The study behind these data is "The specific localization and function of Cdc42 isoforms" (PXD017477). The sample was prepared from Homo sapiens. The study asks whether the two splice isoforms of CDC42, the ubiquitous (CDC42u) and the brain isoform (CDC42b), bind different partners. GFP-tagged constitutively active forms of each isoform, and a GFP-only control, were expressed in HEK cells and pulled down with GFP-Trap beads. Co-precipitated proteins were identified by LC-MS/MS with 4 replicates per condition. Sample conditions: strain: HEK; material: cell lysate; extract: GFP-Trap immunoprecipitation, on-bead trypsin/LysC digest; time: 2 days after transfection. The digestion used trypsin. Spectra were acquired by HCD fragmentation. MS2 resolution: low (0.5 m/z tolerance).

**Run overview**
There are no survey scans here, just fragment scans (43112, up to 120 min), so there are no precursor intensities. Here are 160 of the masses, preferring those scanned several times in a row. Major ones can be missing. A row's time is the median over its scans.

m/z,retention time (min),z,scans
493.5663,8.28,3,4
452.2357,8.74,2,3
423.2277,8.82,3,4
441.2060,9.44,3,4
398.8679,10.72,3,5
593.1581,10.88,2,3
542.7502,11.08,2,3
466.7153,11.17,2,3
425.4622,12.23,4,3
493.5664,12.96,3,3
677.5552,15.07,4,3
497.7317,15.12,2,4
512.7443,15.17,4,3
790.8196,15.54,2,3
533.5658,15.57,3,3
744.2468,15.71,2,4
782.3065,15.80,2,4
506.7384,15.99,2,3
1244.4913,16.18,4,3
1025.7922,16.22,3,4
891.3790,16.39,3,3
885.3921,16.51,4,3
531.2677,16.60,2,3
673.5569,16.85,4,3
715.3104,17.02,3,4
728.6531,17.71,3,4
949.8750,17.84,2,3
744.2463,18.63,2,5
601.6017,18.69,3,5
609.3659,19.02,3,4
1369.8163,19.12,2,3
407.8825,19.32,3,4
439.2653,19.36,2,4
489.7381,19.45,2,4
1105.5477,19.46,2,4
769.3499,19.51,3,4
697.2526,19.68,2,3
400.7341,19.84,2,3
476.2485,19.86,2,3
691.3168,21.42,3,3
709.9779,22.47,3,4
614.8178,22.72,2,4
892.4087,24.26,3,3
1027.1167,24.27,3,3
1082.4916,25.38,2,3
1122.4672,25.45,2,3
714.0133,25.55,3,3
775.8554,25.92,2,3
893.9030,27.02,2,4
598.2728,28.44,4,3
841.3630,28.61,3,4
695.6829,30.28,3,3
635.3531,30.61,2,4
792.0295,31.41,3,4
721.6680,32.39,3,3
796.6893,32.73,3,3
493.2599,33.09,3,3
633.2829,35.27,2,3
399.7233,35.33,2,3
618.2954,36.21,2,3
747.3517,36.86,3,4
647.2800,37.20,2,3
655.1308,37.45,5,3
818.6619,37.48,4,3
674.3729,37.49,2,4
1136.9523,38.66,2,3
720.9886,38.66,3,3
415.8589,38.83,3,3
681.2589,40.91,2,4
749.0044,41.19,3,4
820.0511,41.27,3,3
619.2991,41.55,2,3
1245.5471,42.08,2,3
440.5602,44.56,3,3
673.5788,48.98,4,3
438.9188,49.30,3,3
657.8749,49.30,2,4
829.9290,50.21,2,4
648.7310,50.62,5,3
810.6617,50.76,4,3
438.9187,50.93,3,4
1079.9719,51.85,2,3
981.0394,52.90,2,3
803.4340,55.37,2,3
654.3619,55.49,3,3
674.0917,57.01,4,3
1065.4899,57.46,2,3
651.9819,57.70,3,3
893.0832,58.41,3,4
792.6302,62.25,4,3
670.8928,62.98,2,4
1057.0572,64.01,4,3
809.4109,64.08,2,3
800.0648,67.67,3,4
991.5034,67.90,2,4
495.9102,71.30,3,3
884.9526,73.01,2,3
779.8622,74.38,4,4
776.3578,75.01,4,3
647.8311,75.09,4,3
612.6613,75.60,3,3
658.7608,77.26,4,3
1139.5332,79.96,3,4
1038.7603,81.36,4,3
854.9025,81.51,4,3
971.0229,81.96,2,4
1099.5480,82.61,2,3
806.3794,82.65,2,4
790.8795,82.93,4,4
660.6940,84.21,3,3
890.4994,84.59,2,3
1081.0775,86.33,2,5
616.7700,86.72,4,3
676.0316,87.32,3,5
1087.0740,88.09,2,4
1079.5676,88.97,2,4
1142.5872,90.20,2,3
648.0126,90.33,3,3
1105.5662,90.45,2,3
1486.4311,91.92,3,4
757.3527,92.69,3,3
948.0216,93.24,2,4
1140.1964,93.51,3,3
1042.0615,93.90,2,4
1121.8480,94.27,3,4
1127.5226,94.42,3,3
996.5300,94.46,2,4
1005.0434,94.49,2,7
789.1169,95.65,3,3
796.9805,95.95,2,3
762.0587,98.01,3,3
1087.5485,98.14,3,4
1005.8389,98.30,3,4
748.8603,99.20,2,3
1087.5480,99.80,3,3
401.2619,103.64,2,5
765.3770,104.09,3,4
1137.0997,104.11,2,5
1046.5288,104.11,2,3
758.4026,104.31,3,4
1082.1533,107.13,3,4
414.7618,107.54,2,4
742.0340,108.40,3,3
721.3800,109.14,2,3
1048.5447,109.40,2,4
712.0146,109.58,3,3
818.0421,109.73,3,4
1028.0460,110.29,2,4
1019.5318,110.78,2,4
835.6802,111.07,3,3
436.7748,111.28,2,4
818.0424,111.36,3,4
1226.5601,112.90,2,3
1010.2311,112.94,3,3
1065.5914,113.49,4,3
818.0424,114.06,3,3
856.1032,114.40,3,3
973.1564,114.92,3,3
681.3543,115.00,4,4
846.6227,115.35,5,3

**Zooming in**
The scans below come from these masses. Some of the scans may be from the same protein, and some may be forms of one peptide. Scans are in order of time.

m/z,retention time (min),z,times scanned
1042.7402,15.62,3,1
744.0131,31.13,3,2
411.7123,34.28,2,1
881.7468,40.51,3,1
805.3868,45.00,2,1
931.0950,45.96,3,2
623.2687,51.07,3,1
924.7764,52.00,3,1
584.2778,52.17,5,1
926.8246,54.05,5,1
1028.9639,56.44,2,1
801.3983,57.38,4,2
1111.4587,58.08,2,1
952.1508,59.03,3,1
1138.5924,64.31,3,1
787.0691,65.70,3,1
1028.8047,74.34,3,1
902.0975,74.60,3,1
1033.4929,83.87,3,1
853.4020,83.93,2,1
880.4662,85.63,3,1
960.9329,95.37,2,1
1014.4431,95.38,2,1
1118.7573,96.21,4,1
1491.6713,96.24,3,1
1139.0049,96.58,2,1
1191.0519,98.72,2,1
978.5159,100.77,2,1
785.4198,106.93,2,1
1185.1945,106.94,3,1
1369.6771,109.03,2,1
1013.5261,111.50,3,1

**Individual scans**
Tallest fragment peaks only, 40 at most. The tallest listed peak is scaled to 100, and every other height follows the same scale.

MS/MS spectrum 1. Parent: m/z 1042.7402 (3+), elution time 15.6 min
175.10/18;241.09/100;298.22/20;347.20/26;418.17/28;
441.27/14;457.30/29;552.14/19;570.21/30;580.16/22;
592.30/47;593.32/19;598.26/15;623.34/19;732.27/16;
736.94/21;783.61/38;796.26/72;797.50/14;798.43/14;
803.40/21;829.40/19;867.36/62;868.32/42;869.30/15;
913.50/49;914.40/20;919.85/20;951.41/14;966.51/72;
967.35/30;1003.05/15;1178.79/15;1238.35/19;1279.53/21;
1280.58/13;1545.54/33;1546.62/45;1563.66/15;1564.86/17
Top candidate: none found

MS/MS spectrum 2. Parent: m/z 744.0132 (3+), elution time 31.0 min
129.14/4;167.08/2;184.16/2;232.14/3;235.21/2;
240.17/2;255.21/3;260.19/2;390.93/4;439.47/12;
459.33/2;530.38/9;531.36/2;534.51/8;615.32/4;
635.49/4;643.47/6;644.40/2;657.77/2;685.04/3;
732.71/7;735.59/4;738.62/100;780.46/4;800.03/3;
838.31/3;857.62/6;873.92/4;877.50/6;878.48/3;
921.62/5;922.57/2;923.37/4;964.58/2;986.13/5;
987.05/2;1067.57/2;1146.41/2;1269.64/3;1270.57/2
Top candidate: QMEKDETVSDCSPHIANIGR
Confidence: 90%
Protein: F-actin-capping protein subunit beta (CAPZB, P47756)
Identified fragments:
260.19 → b2
390.93 → y7^2
439.47 → y8^2
459.33 → y4
530.38 → y5
531.36 → y5 13C
534.51 → y10^2
635.49 → y12^2
643.47 → y6
644.40 → y6 13C
685.04 → y13^2
735.59 → y14^2
780.46 → y7
800.03 → y15^2
857.62 → y16^2
877.50 → y8
878.48 → y8 13C
921.62 → y17^2
964.58 → y9
986.13 → y18^2
1067.57 → y10
1269.64 → y12
1270.57 → y12 13C

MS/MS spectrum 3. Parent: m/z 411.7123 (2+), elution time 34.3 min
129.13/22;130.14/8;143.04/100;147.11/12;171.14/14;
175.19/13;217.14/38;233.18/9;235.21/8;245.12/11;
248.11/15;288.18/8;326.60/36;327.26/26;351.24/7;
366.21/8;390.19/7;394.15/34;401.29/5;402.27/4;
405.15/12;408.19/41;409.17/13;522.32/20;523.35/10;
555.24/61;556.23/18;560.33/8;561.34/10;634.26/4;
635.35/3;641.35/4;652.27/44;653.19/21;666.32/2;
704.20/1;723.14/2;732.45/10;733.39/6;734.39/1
Top candidate: GLPFGCTK
Confidence: 90%
Protein: Heterogeneous nuclear ribonucleoprotein F (HNRNPF, P52597)
Identified fragments:
129.13 → y1-H2O
143.04 → a2
147.11 → y1
171.14 → b2
248.11 → y2
326.60 → y6^2
351.24 → y3
390.19 → y4-H2O
408.19 → y4
409.17 → y4 13C
555.24 → y5
556.23 → y5 13C
634.26 → y6-H2O
652.27 → y6
653.19 → y6 13C

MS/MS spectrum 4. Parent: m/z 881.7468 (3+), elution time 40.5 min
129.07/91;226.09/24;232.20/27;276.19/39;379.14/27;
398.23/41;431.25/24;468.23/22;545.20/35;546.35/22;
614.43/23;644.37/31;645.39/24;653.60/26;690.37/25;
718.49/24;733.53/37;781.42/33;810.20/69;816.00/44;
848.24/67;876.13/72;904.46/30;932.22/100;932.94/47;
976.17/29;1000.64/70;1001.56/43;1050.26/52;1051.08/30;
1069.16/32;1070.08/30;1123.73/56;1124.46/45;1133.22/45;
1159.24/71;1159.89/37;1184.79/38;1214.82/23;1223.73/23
Top candidate: TPQAFVHPSEQDGERGTLWQCKE
Confidence: 90%
Protein: tRNA (guanine(6)-N(2))-methyltransferase THUMP3 (THUMPD3, Q9BV44)
Identified fragments:
276.19 → y2
379.14 → y3
398.23 → b4
545.20 → b5
644.37 → b6
653.60 → y11^2
781.42 → b7
816.00 → y21^3
848.24 → y22^3
876.13 → prec-H2O^3
932.22 → y16^2
976.17 → b18^2
1000.64 → y17^2
1050.26 → y18^2
1069.16 → b19^2
1123.73 → y19^2
1133.22 → b20^2
1159.24 → y20^2
1184.79 → b21^2

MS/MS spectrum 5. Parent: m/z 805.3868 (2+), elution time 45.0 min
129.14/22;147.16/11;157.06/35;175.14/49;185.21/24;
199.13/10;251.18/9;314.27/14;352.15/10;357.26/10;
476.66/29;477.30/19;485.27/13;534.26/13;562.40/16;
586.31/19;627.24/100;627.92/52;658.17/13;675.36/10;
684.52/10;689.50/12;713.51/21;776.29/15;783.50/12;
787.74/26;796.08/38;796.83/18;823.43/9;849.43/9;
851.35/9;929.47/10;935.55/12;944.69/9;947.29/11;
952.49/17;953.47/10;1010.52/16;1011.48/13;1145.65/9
Top candidate: AIGDGEDEMLFTRR
Confidence: 99%
Protein: Insulin receptor substrate 4 (IRS4, O14654)
Identified fragments:
157.06 → a2
175.14 → y1
185.21 → b2
314.27 → y2-NH3
357.26 → b4
534.26 → y8^2
562.40 → y4-NH3
627.24 → y10^2
658.17 → b7
675.36 → y5-NH3
713.51 → y12^2
796.08 → prec-H2O^2
823.43 → y6
935.55 → y7-NH3
952.49 → y7
953.47 → y7 13C

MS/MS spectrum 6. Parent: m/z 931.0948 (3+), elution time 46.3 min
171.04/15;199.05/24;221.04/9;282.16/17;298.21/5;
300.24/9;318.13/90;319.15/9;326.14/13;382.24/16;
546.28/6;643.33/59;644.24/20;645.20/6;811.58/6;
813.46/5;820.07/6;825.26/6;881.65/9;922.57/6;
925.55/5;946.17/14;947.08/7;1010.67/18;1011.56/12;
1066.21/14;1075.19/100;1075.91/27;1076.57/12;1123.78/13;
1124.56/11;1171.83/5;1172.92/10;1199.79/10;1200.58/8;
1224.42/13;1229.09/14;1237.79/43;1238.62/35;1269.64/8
Top candidate: KGPVPAATNGCTGDAN[+0.9840]GHLQEEPPMPTT
Confidence: 65%
Alternative assignments: KGPVPAATN[+0.9840]GCTGDANGHLQEEPPMPTT [15%]; something unlisted [20%]
Same sequence; the site is what is uncertain.
Protein: Inositol-3-phosphate synthase 1 (ISYNA1, Q9NPH2), if the peptide is right
Identified fragments (top candidate):
221.04 → y2
300.24 → y3-H2O
318.13 → y3
382.24 → b4
546.28 → y5
643.33 → y6
644.24 → y6 13C
825.26 → b18^2
946.17 → b20^2
1010.67 → b21^2
1066.21 → b22-H2O^2
1075.19 → b22^2
1123.78 → b23^2
1171.83 → b24^2
1237.79 → b25^2
1269.64 → b14

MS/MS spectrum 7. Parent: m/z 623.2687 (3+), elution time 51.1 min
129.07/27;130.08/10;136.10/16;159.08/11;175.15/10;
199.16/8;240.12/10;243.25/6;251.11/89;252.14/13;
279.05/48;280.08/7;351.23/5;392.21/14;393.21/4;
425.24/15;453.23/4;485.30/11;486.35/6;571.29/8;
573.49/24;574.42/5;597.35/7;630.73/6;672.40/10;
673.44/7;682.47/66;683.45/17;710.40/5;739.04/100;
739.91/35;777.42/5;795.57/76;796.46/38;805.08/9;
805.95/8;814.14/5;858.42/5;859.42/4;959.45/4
Top candidate: DYLLCDYNRDGDSYR
Confidence: 90%
Protein: F-actin-capping protein subunit beta (CAPZB, P47756)
Identified fragments:
136.10 → Y immonium
175.15 → y1
251.11 → a2
279.05 → b2
392.21 → b3
393.21 → b3 13C
425.24 → y3
573.49 → y9^2
597.35 → y5
630.73 → y10^2
682.47 → y11^2
739.04 → y12^2
795.57 → y13^2

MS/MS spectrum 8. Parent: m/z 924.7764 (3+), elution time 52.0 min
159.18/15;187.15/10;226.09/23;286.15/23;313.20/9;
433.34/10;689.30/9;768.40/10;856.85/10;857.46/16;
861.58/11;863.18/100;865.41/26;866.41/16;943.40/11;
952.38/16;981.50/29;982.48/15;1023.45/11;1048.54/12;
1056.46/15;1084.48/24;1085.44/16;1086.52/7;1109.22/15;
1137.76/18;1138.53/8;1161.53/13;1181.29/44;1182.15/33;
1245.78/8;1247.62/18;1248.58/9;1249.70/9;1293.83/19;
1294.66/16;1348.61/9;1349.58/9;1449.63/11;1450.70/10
Top candidate: SVPQSGPTVR(me)PQEDAWASPGAYGMGGR
Confidence: 35%
Alternative assignments: something unlisted [65%]
Protein: BAG family molecular chaperone regulator 4 (BAG4, O95429), if the peptide is right
Identified fragments:
187.15 → b2
433.34 → y9^2
689.30 → b13^2 or y14-H2O^2
768.40 → y8
863.18 → y25^3
865.41 → y9
866.41 → y9 13C
952.38 → y10
1023.45 → y11 or b10
1109.22 → y21^2
1137.76 → y22^2
1181.29 → y23^2
1293.83 → y25^2

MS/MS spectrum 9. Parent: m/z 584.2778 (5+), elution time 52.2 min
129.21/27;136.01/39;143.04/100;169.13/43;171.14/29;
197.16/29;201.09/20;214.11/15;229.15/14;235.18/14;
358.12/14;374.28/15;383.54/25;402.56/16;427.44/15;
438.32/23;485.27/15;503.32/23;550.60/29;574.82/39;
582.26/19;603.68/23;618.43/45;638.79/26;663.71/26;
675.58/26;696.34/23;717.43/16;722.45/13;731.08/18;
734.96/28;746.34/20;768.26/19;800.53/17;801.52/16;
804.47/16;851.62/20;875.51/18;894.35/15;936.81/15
Top candidate: GIPVMGHSEGICHMYVDSEASVDKVTR
Confidence: 90%
Protein: Delta-1-pyrroline-5-carboxylate synthase (ALDH18A1, P54886)
Identified fragments:
136.01 → Y immonium
143.04 → a2
171.14 → b2
438.32 → y8^2
485.27 → y4-H2O
503.32 → y4
618.43 → y5
638.79 → b18^3
717.43 → y6
734.96 → y13^2
800.53 → y14^2
804.47 → y7
875.51 → y8

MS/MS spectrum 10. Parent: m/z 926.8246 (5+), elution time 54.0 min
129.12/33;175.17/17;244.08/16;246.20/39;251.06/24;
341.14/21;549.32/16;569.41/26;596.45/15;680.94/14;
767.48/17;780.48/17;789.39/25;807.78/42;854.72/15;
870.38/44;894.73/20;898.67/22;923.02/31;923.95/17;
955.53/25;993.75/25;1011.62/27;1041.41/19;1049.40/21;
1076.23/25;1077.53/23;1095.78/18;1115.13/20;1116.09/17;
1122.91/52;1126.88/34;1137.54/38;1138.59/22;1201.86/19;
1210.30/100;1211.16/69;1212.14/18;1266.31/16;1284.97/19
Top candidate: FNEDRDFQGNHFDQYEEGHLEIEQASLDKPIESDNIGHR isolated at M+1
Confidence: 70%
Alternative assignments: something unlisted [30%]
Protein: G patch domain-containing protein 8 (GPATCH8, Q9UKJ3), if the peptide is right
Identified fragments:
175.17 → y1
244.08 → b2-H2O
569.41 → y10^2
596.45 → y5
680.94 → b11^2
780.48 → y7-H2O
789.39 → b19^3
870.38 → b21^3
923.02 → prec-H2O^5
993.75 → b24^3
1076.23 → y19^2
1115.13 → b18^2
1137.54 → y10
1138.59 → y10 13C
1284.97 → y33^3 or y23-H2O^2

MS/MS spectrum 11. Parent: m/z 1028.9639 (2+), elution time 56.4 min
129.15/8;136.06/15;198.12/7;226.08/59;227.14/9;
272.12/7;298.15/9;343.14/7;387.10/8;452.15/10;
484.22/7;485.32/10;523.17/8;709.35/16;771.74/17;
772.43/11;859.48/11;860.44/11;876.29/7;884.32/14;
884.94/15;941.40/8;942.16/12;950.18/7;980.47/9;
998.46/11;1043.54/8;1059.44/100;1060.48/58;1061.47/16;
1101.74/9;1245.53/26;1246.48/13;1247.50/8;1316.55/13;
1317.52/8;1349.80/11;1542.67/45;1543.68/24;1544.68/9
Top candidate: GTMPQPEAWPGASCAETPAR
Confidence: 90%
Protein: Ubiquitin thioesterase otulin (OTULIN, Q96BN8)
Identified fragments:
272.12 → b3-H2O
343.14 → y3
387.10 → b4
771.74 → y15^2
884.32 → y17^2
950.18 → y18^2
980.47 → b9-H2O
998.46 → b9
1059.44 → y11
1060.48 → y11 13C
1245.53 → y12
1246.48 → y12 13C
1316.55 → y13
1317.52 → y13 13C
1542.67 → y15
1543.68 → y15 13C

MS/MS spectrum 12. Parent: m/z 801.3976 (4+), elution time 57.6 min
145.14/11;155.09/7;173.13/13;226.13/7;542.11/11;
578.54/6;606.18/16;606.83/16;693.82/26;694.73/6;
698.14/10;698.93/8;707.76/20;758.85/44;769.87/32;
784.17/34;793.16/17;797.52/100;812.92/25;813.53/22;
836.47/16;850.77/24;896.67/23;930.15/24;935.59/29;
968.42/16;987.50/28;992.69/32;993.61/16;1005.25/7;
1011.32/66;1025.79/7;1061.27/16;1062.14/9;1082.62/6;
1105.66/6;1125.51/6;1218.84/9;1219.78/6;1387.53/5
Top candidate: not identified

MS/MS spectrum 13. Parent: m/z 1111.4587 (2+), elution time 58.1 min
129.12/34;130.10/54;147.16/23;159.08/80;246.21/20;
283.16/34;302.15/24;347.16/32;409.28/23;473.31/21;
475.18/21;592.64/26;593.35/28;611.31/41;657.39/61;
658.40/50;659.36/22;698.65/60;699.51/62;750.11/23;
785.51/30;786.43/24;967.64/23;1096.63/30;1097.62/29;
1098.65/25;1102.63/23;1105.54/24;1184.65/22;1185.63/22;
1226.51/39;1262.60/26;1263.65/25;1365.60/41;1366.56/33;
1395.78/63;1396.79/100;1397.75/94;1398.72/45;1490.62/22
Top candidate: [+42.0106]-MDGEEKTYGGCEGPDAMYVK
Confidence: 90%
Protein: Elongin-C (ELOC, Q15369)
Identified fragments:
129.12 → y1-H2O
147.16 → y1
246.21 → y2
409.28 → y3
475.18 → b4
593.35 → y5-H2O
611.31 → y5
967.64 → y18^2
1102.63 → prec-H2O^2
1226.51 → y12
1490.62 → y14

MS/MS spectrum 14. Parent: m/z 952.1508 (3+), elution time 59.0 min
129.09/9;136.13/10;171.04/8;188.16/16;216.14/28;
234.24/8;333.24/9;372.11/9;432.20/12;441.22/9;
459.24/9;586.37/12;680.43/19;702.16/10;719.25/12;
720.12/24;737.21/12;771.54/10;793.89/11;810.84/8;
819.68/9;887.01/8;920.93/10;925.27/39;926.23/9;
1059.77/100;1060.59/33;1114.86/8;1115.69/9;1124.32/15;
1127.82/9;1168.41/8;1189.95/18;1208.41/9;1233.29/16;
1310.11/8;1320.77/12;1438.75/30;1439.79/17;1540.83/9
Top candidate: NTSSSMEPTAPLVTPPPKGGGDMAVVVSK
Confidence: 90%
Protein: Tudor and KH domain-containing protein (TDRKH, Q9Y2W6)
Identified fragments:
129.09 → y1-H2O
188.16 → a2
216.14 → b2 or y2-H2O
234.24 → y2
333.24 → y3
372.11 → b4-H2O
432.20 → y4
459.24 → b5-H2O
719.25 → b7-H2O
720.12 → y15^2 or b7-NH3
737.21 → b7
819.68 → y17^2
925.27 → y19^2
1059.77 → y22^2
1124.32 → y23^2
1189.95 → y24^2
1233.29 → y25^2
1438.75 → y15
1439.79 → y15 13C

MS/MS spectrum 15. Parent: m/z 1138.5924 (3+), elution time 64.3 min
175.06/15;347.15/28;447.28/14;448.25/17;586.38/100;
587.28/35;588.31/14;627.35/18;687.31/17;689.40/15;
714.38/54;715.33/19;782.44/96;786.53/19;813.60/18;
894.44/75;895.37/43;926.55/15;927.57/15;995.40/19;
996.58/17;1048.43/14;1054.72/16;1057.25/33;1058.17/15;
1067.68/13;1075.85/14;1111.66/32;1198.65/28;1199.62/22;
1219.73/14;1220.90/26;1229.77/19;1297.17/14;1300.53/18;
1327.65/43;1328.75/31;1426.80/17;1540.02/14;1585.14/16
Top candidate: unidentified

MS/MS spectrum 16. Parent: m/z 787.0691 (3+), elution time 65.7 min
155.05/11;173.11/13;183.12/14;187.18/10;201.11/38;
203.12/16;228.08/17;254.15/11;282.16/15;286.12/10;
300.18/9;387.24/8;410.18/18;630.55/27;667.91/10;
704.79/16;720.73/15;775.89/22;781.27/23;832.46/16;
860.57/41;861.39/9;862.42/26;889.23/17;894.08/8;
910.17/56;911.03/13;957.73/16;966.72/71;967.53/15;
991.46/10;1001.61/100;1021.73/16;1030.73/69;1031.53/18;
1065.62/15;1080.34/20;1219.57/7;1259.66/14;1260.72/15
Top candidate: EAVQLVNTREEVEDLCRLDK
Confidence: 90%
Protein: Delta-1-pyrroline-5-carboxylate synthase (ALDH18A1, P54886)
Identified fragments:
173.11 → a2
183.12 → b2-H2O
201.11 → b2
282.16 → b3-H2O
300.18 → b3
410.18 → b4-H2O
720.73 → y18^3
781.27 → prec-H2O^3
860.57 → y14^2
862.42 → y7
910.17 → y15^2
957.73 → y16-H2O^2
966.72 → y16^2
991.46 → y8
1021.73 → y17-H2O^2
1030.73 → y17^2
1080.34 → y18^2
1219.57 → y10

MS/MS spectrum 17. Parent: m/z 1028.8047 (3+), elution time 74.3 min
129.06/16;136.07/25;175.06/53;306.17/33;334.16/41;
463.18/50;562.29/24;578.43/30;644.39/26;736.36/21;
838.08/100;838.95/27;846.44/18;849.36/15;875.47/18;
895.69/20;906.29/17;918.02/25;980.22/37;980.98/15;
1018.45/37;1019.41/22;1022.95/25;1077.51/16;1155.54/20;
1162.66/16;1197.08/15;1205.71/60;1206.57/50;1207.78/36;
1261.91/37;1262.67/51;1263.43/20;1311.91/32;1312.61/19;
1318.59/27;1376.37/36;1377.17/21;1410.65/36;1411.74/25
Top candidate: FWEVISD(-h2o)EHGIDPTGTYHGDSDLQLDR
Confidence: 40%
Alternative assignments: FWEVIS(-h2o)DEHGIDPTGTYHGDSDLQLDR [25%]; FWEVISDE(-h2o)HGIDPTGTYHGDSDLQLDR [20%]; something unlisted [15%]
Same sequence; the site is what is uncertain.
Protein: Tubulin beta chain (TUBB, P07437)
Identified fragments (top candidate):
136.07 → Y immonium
175.06 → y1
306.17 → a2
334.16 → b2
463.18 → b3
562.29 → b4
578.43 → y10^2
644.39 → y5
838.08 → y15^2
846.44 → y7
895.69 → y16^2
918.02 → y25^3
980.22 → y18^2 or y26^3
1018.45 → y9
1019.41 → y9 13C
1022.95 → prec-H2O^3
1155.54 → y10
1205.71 → y22^2
1261.91 → y23^2
1311.91 → y24^2
1318.59 → y11
1376.37 → y25^2
1410.65 → b12
1411.74 → b12 13C

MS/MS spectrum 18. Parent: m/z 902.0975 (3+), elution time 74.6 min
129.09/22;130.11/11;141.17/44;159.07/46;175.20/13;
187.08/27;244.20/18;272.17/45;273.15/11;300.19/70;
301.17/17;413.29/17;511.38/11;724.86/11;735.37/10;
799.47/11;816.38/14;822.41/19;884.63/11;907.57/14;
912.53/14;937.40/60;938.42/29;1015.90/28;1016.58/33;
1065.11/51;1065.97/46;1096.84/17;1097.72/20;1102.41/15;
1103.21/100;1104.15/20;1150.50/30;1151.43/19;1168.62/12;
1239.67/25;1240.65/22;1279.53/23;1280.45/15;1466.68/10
Top candidate: LKEVDDVLGGAAAWENVDSTAESCPK
Confidence: 90%
Protein: DNA-directed RNA polymerase III subunit RPC10 (POLR3K, Q9Y2Y1)
Identified fragments:
129.09 → y1-H2O
159.07 → W immonium
244.20 → y2
735.37 → y7
799.47 → b7
822.41 → y8
884.63 → b17^2
912.53 → b8
937.40 → y9
938.42 → y9 13C
1097.72 → b11
1150.50 → y11
1151.43 → y11 13C
1168.62 → b12
1239.67 → b13
1240.65 → b13 13C
1279.53 → y12
1280.45 → y12 13C

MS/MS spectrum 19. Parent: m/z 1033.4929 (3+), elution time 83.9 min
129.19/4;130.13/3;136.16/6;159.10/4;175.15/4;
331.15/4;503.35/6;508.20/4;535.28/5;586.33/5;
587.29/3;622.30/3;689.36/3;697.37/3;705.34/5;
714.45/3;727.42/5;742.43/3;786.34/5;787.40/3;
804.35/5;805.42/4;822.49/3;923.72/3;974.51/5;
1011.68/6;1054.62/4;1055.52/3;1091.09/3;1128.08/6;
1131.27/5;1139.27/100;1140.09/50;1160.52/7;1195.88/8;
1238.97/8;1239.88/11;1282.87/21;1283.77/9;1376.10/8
Top candidate: GGSFWSSIPASPASRPGSFTFPGDSDSLQR
Confidence: 90%
Protein: Triple functional domain protein (TRIO, O75962)
Identified fragments:
159.10 → W immonium
175.15 → y1
331.15 → b4-H2O
503.35 → y4
535.28 → b5
622.30 → b6
705.34 → y6
804.35 → b8-H2O
822.49 → b8
974.51 → y9
1011.68 → y19^2
1139.27 → y22^2
1195.88 → y23^2
1282.87 → y25^2

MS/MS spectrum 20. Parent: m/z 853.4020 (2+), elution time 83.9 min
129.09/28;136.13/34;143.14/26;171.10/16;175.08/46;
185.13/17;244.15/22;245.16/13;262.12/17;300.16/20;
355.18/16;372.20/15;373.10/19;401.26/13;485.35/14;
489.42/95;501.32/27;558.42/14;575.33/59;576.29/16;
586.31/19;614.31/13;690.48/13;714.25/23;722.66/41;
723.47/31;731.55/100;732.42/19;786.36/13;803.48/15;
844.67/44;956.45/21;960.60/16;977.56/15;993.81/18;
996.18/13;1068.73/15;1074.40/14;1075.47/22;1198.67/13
Top candidate: [+42.0106]-SDQQLDCALDLMRR
Confidence: 90%
Protein: F-actin-capping protein subunit beta (CAPZB, P47756)
Identified fragments:
175.08 → y1
355.18 → b3-H2O
373.10 → b3
489.42 → y8^2
501.32 → b4
558.42 → y4-NH3
575.33 → y4
576.29 → y4 13C
586.31 → a5
614.31 → b5
690.48 → y5
731.55 → y12^2
786.36 → y6-NH3
803.48 → y6
844.67 → prec-H2O^2
977.56 → y8
1074.40 → y9-H2O
1075.47 → y9-NH3

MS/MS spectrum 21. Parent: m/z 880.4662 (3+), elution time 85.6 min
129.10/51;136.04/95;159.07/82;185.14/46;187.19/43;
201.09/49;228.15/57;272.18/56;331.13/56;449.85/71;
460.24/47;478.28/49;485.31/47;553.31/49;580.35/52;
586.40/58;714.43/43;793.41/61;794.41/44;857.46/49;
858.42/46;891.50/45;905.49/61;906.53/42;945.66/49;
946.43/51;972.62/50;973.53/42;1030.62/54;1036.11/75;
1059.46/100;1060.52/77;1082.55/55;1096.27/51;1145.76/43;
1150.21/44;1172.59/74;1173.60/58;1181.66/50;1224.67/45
Top candidate: TSAAFPAQQQPLQVLSDGSTVQLPR
Confidence: 90%
Protein: Isoform 4 of Putative EP400-like protein (EP400P1, Q6ZTU2-5)
Identified fragments:
272.18 → y2
331.13 → b4
460.24 → b5-H2O
478.28 → b5
857.46 → y8
972.62 → y9
1030.62 → b10
1059.46 → y10
1060.52 → y10 13C
1172.59 → y11
1173.60 → y11 13C

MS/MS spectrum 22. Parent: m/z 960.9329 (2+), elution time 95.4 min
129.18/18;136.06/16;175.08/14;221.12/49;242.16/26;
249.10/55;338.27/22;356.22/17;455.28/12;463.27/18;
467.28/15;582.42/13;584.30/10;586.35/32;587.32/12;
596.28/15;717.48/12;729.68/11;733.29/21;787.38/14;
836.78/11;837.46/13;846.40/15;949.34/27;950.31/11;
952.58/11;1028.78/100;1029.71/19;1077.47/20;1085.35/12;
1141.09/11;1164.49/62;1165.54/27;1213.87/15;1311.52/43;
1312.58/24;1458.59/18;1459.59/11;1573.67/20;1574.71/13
Top candidate: TFVDFFSQCLHEEYR
Confidence: 90%
Protein: Very-long-chain 3-oxoacyl-CoA reductase (HSD17B12, Q53GQ0)
Identified fragments:
136.06 → Y immonium
175.08 → y1
221.12 → a2
249.10 → b2
338.27 → y2
463.27 → b4
467.28 → y3
596.28 → y4
729.68 → y11^2
733.29 → y5
787.38 → y12^2
836.78 → y13^2
846.40 → y6
949.34 → y7
950.31 → y7 13C
1077.47 → y8
1164.49 → y9
1165.54 → y9 13C
1311.52 → y10
1312.58 → y10 13C
1458.59 → y11
1459.59 → y11 13C
1573.67 → y12
1574.71 → y12 13C

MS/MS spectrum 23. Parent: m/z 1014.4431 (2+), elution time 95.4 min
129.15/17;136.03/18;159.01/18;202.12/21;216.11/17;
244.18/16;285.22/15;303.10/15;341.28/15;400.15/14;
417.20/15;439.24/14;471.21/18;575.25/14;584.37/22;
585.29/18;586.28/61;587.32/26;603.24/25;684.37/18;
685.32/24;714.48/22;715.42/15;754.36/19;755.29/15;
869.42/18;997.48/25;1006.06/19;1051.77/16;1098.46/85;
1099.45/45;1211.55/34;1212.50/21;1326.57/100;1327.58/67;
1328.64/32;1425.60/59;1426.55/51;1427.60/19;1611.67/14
Top candidate: SNTNWVDITQDFEEACR
Confidence: 90%
Protein: N-alpha-acetyltransferase 35, NatC auxiliary subunit (NAA35, Q5VZE5)
Identified fragments:
159.01 → W immonium
202.12 → b2
285.22 → b3-H2O
303.10 → b3
400.15 → b4-NH3
417.20 → b4
575.25 → a5
586.28 → b5-NH3
587.32 → b5-NH3 13C
603.24 → b5
684.37 → b6-H2O
685.32 → b6-NH3
754.36 → y6
869.42 → y7
997.48 → y8
1098.46 → y9
1099.45 → y9 13C
1211.55 → y10
1212.50 → y10 13C
1326.57 → y11
1327.58 → y11 13C
1425.60 → y12
1426.55 → y12 13C
1611.67 → y13

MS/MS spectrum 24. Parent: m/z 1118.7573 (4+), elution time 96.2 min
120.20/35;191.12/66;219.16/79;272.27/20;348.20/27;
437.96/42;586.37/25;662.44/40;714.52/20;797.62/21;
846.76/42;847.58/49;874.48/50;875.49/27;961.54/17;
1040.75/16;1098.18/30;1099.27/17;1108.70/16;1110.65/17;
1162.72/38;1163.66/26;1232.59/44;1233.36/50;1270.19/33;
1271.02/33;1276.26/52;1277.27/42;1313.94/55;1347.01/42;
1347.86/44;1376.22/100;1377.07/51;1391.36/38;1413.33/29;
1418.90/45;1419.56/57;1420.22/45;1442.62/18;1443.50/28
Top candidate: FAESTEISELSHNFVMVNLEDEEEPKDEDFSPDGGYIPR
Confidence: 90%
Protein: Thioredoxin domain-containing protein 12 (TXNDC12, O95881)
Identified fragments:
120.20 → F immonium
191.12 → a2
219.16 → b2
272.27 → y2
348.20 → b3
437.96 → y8^2
662.44 → y6
714.52 → b13-H2O^2
846.76 → b15^2 or y15^2
874.48 → y8
875.49 → y8 13C
961.54 → y9
1040.75 → y18^2
1098.18 → y19^2
1108.70 → y10
1162.72 → y20^2
1232.59 → y32^3 or b32^3
1270.19 → y33^3
1276.26 → y22^2
1347.01 → y35^3
1391.36 → y24^2
1418.90 → y37^3
1442.62 → y38^3

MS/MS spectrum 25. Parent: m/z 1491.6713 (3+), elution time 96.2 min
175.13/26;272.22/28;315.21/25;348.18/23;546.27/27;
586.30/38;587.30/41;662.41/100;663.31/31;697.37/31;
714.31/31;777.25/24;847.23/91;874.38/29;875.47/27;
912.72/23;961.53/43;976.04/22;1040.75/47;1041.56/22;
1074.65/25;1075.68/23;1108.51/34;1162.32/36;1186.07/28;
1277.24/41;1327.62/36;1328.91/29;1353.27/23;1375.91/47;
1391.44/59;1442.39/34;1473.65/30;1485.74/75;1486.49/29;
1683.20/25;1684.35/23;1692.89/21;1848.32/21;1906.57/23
Top candidate: FAESTEISELSHN(deam)FVMVNLEDEEEPKDEDFSPDGGYIPR
Confidence: 40%
Alternative assignments: FAESTEISELSHNFVMVN(deam)LEDEEEPKDEDFSPDGGYIPR [25%]; FAESTEISELSHNFVMVNLEDEEEPKDEDFSPDGGYIPR isolated at M+1 [10%]; something unlisted [25%]
Protein: Thioredoxin domain-containing protein 12 (TXNDC12, O95881), if the peptide is right
Identified fragments (top candidate):
175.13 → y1
272.22 → y2
348.18 → b3
587.30 → y5-H2O
662.41 → y6
663.31 → y6 13C
777.25 → y7
847.23 → b15^2 or y15^2
874.38 → y8
912.72 → b16^2
961.53 → y9
976.04 → y17^2
1040.75 → y18^2
1108.51 → y10
1162.32 → y20^2
1375.91 → y36^3
1391.44 → y24^2 or b24^2
1485.74 → prec-H2O^3
1683.20 → b29^2
1692.89 → y15 or b15
1848.32 → y32^2
1906.57 → b33^2

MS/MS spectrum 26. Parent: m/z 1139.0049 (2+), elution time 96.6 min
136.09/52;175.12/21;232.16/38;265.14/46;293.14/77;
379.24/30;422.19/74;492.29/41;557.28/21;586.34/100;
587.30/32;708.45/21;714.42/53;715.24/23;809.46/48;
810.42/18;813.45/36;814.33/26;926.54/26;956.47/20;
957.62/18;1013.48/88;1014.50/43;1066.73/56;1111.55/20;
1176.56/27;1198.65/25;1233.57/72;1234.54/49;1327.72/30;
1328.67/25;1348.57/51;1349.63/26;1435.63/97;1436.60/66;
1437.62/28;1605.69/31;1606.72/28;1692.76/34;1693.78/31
Top candidate: YEEYSGLSDGYGFTTDLFGR
Confidence: 99%
Protein: Heterogeneous nuclear ribonucleoprotein F (HNRNPF, P52597)
Identified fragments:
175.12 → y1
232.16 → y2
265.14 → a2
293.14 → b2
379.24 → y3
422.19 → b3
492.29 → y4
557.28 → a4
708.45 → y6
809.46 → y7
810.42 → y7 13C
956.47 → y8
1013.48 → y9
1014.50 → y9 13C
1176.56 → y10
1233.57 → y11
1234.54 → y11 13C
1348.57 → y12
1349.63 → y12 13C
1435.63 → y13
1436.60 → y13 13C
1605.69 → y15
1606.72 → y15 13C
1692.76 → y16
1693.78 → y16 13C

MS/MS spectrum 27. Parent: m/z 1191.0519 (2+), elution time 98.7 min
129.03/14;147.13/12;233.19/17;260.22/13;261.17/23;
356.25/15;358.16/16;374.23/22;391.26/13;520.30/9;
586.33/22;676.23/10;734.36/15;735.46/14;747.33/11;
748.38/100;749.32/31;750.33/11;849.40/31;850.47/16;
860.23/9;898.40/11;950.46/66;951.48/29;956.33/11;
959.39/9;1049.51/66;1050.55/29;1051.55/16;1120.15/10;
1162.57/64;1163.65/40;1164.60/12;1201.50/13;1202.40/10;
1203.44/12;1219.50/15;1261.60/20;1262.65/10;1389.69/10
Top candidate: EM[+15.9949]LAGCGAGT[-18.0106]CQVIVTTPMEMLK
Confidence: 25%
Alternative assignments: E[-18.0106]M[+15.9949]LAGCGAGTCQVIVTTPMEMLK [10%]; something unlisted [65%]
Same sequence; the site is what is uncertain.
Protein: Mitochondrial glutamate carrier 1 (SLC25A22, Q9H936), if the peptide is right
Identified fragments (top candidate):
129.03 → y1-H2O
147.13 → y1
260.22 → y2
374.23 → y3-NH3
391.26 → y3
520.30 → y4
748.38 → y6
849.40 → y7
850.47 → y7 13C
950.46 → y8
951.48 → y8 13C
1049.51 → y9
1050.55 → y9 13C
1162.57 → y10
1163.65 → y10 13C
1201.50 → b13-H2O
1202.40 → b13-H2O 13C
1219.50 → b13
1261.60 → y11
1262.65 → y11 13C
1389.69 → y12

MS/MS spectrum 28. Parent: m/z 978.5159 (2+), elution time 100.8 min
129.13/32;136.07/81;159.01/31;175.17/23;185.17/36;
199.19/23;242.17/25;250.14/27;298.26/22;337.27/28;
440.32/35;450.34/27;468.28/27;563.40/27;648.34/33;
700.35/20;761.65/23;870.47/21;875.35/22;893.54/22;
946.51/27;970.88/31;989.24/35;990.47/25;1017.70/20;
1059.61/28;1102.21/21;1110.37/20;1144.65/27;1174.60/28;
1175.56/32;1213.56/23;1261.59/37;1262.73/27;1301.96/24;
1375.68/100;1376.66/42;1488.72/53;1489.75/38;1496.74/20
Top candidate: IGPSILNSDLANLGAECLR
Confidence: 90%
Protein: Ribulose-phosphate 3-epimerase (RPE, Q96AT9)
Identified fragments:
175.17 → y1
250.14 → b3-H2O
337.27 → b4-H2O
440.32 → a5
450.34 → b5-H2O
468.28 → b5
563.40 → b6-H2O
648.34 → y6
875.35 → y8
893.54 → y17^2
946.51 → y9
1059.61 → y10
1174.60 → y11
1261.59 → y12
1262.73 → y12 13C
1375.68 → y13
1376.66 → y13 13C
1488.72 → y14
1489.75 → y14 13C

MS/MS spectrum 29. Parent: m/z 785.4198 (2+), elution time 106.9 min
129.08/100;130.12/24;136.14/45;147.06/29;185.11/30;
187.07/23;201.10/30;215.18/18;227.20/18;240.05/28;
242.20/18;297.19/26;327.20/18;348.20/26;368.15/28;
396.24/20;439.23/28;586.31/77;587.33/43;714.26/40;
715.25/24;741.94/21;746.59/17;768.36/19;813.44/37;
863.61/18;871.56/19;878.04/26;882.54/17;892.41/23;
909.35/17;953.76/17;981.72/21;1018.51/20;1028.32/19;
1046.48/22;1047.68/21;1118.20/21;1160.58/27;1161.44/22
Top candidate: none found

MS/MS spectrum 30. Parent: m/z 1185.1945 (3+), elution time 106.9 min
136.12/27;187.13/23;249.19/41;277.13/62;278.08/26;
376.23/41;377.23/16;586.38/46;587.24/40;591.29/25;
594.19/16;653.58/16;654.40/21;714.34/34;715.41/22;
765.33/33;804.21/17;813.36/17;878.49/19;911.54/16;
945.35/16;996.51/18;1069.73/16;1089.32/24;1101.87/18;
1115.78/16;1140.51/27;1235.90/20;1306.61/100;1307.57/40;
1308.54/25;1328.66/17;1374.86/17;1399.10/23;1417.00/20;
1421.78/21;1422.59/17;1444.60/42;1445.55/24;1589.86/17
Top candidate: IYVLGGYDGHTFLDSVECYDPDTDTWSEVTR
Confidence: 90%
Protein: Kelch-like ECH-associated protein 1 (KEAP1, Q14145)
Identified fragments:
136.12 → Y immonium
249.19 → a2
277.13 → b2
376.23 → b3
591.29 → y5
878.49 → y7
1115.78 → b20-H2O^2 or y19^2
1306.61 → y11
1307.57 → y11 13C
1421.78 → y12
1422.59 → y12 13C
1589.86 → y28^2

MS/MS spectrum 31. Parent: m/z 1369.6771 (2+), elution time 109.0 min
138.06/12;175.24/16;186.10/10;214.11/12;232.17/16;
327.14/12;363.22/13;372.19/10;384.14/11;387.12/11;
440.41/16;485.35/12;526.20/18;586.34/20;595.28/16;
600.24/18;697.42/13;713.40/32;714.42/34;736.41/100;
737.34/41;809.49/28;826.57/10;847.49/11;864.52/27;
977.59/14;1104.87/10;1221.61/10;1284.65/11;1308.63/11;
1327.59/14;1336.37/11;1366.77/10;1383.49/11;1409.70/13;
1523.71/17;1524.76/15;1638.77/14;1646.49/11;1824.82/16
Top candidate: NVTGLDLLSSVDGGTSDEIQPLYMGR isolated at M+1
Confidence: 90%
Protein: Zinc finger FYVE domain-containing protein 16 (ZFYVE16, Q7Z3T8)
Identified fragments:
175.24 → y1
186.10 → a2
214.11 → b2
232.17 → y2
363.22 → y3
372.19 → b4
485.35 → b5
526.20 → y4
600.24 → b6
713.40 → b7
736.41 → y6
737.34 → y6 13C
809.49 → b8-NH3
826.57 → b8
847.49 → y7-NH3
864.52 → y7
977.59 → y8
1221.61 → y10
1308.63 → y11
1409.70 → y12
1523.71 → y14
1524.76 → y14 13C
1638.77 → y15
1824.82 → y17

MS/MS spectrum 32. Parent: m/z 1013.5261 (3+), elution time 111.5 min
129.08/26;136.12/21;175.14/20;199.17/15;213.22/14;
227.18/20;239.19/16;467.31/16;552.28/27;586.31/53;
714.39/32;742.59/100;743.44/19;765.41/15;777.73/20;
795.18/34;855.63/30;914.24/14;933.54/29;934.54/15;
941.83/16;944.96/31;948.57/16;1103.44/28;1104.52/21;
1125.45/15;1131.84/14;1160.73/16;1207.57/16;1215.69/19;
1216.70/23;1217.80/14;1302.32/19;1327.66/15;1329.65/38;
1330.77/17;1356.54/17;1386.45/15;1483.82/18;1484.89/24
Top candidate: DPVRDFPFELIPEPPEGGLPGPWALHR
Confidence: 90%
Protein: N-terminal kinase-like protein (SCYL1, Q96KG9)
Identified fragments:
175.14 → y1
213.22 → y3^2 or b2
467.31 → y8^2
552.28 → b9^2 or y10^2
742.59 → y14^2
855.63 → y16^2
933.54 → y8
934.54 → y8 13C
1103.44 → b9
1104.52 → b9 13C
1160.73 → y11
1216.70 → b10
1217.80 → b10 13C
1329.65 → b11
1330.77 → b11 13C
1483.82 → y14

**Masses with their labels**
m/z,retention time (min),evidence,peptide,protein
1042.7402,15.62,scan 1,unassigned,-
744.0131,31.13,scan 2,QMEKDETVSDCSPHIANIGR,CAPZB
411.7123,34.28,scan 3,GLPFGCTK,HNRNPF
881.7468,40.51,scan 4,TPQAFVHPSEQDGERGTLWQCKE,THUMPD3
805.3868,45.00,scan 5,AIGDGEDEMLFTRR,IRS4
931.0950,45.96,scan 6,KGPVPAATNGCTGDAN[+0.9840]GHLQEEPPMPTT (uncertain),"ISYNA1, if the peptide is right"
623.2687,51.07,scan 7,DYLLCDYNRDGDSYR,CAPZB
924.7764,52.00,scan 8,SVPQSGPTVR(me)PQEDAWASPGAYGMGGR (only a guess),"BAG4, if the peptide is right"
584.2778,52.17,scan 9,GIPVMGHSEGICHMYVDSEASVDKVTR,ALDH18A1
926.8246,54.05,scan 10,FNEDRDFQGNHFDQYEEGHLEIEQASLDKPIESDNIGHR isolated at M+1 (uncertain),"GPATCH8, if the peptide is right"
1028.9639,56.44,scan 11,GTMPQPEAWPGASCAETPAR,OTULIN
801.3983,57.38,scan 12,unassigned,-
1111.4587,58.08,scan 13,[+42.0106]-MDGEEKTYGGCEGPDAMYVK,ELOC
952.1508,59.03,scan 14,NTSSSMEPTAPLVTPPPKGGGDMAVVVSK,TDRKH
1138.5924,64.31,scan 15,unassigned,-
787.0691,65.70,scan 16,EAVQLVNTREEVEDLCRLDK,ALDH18A1
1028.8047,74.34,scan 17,FWEVISD(-h2o)EHGIDPTGTYHGDSDLQLDR (site uncertain),TUBB
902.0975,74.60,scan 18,LKEVDDVLGGAAAWENVDSTAESCPK,POLR3K
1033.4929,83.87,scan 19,GGSFWSSIPASPASRPGSFTFPGDSDSLQR,TRIO
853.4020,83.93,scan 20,[+42.0106]-SDQQLDCALDLMRR,CAPZB
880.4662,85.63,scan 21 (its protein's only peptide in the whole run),TSAAFPAQQQPLQVLSDGSTVQLPR,EP400P1 (rests on one peptide)
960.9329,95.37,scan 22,TFVDFFSQCLHEEYR,HSD17B12
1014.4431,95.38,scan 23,SNTNWVDITQDFEEACR,NAA35
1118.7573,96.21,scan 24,FAESTEISELSHNFVMVNLEDEEEPKDEDFSPDGGYIPR,TXNDC12
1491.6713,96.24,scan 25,FAESTEISELSHN(deam)FVMVNLEDEEEPKDEDFSPDGGYIPR (only a guess),"TXNDC12, if the peptide is right"
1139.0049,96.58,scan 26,YEEYSGLSDGYGFTTDLFGR,HNRNPF
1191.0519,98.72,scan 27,EM[+15.9949]LAGCGAGT[-18.0106]CQVIVTTPMEMLK (only a guess),"SLC25A22, if the peptide is right"
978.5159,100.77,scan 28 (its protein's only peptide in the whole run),IGPSILNSDLANLGAECLR,RPE (rests on one peptide)
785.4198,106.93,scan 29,unassigned,-
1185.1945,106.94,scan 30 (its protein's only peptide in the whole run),IYVLGGYDGHTFLDSVECYDPDTDTWSEVTR,KEAP1 (rests on one peptide)
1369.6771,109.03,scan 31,NVTGLDLLSSVDGGTSDEIQPLYMGR isolated at M+1,ZFYVE16
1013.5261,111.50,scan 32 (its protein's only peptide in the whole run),DPVRDFPFELIPEPPEGGLPGPWALHR,SCYL1 (rests on one peptide)

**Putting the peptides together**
- Scans 2, 7 and 20: 3 peptides of F-actin-capping protein subunit beta (CAPZB, P47756). These scans cover residues 2-15, 58-72 and 196-215 of its 272 residues.
- Scans 3 and 26: 2 peptides of Heterogeneous nuclear ribonucleoprotein F (HNRNPF, P52597). These scans cover residues 117-124 and 243-262 of its 415 residues.
- Scans 9 and 16: 2 peptides of Delta-1-pyrroline-5-carboxylate synthase (ALDH18A1, P54886). These scans cover residues 531-550 and 573-599 of its 795 residues.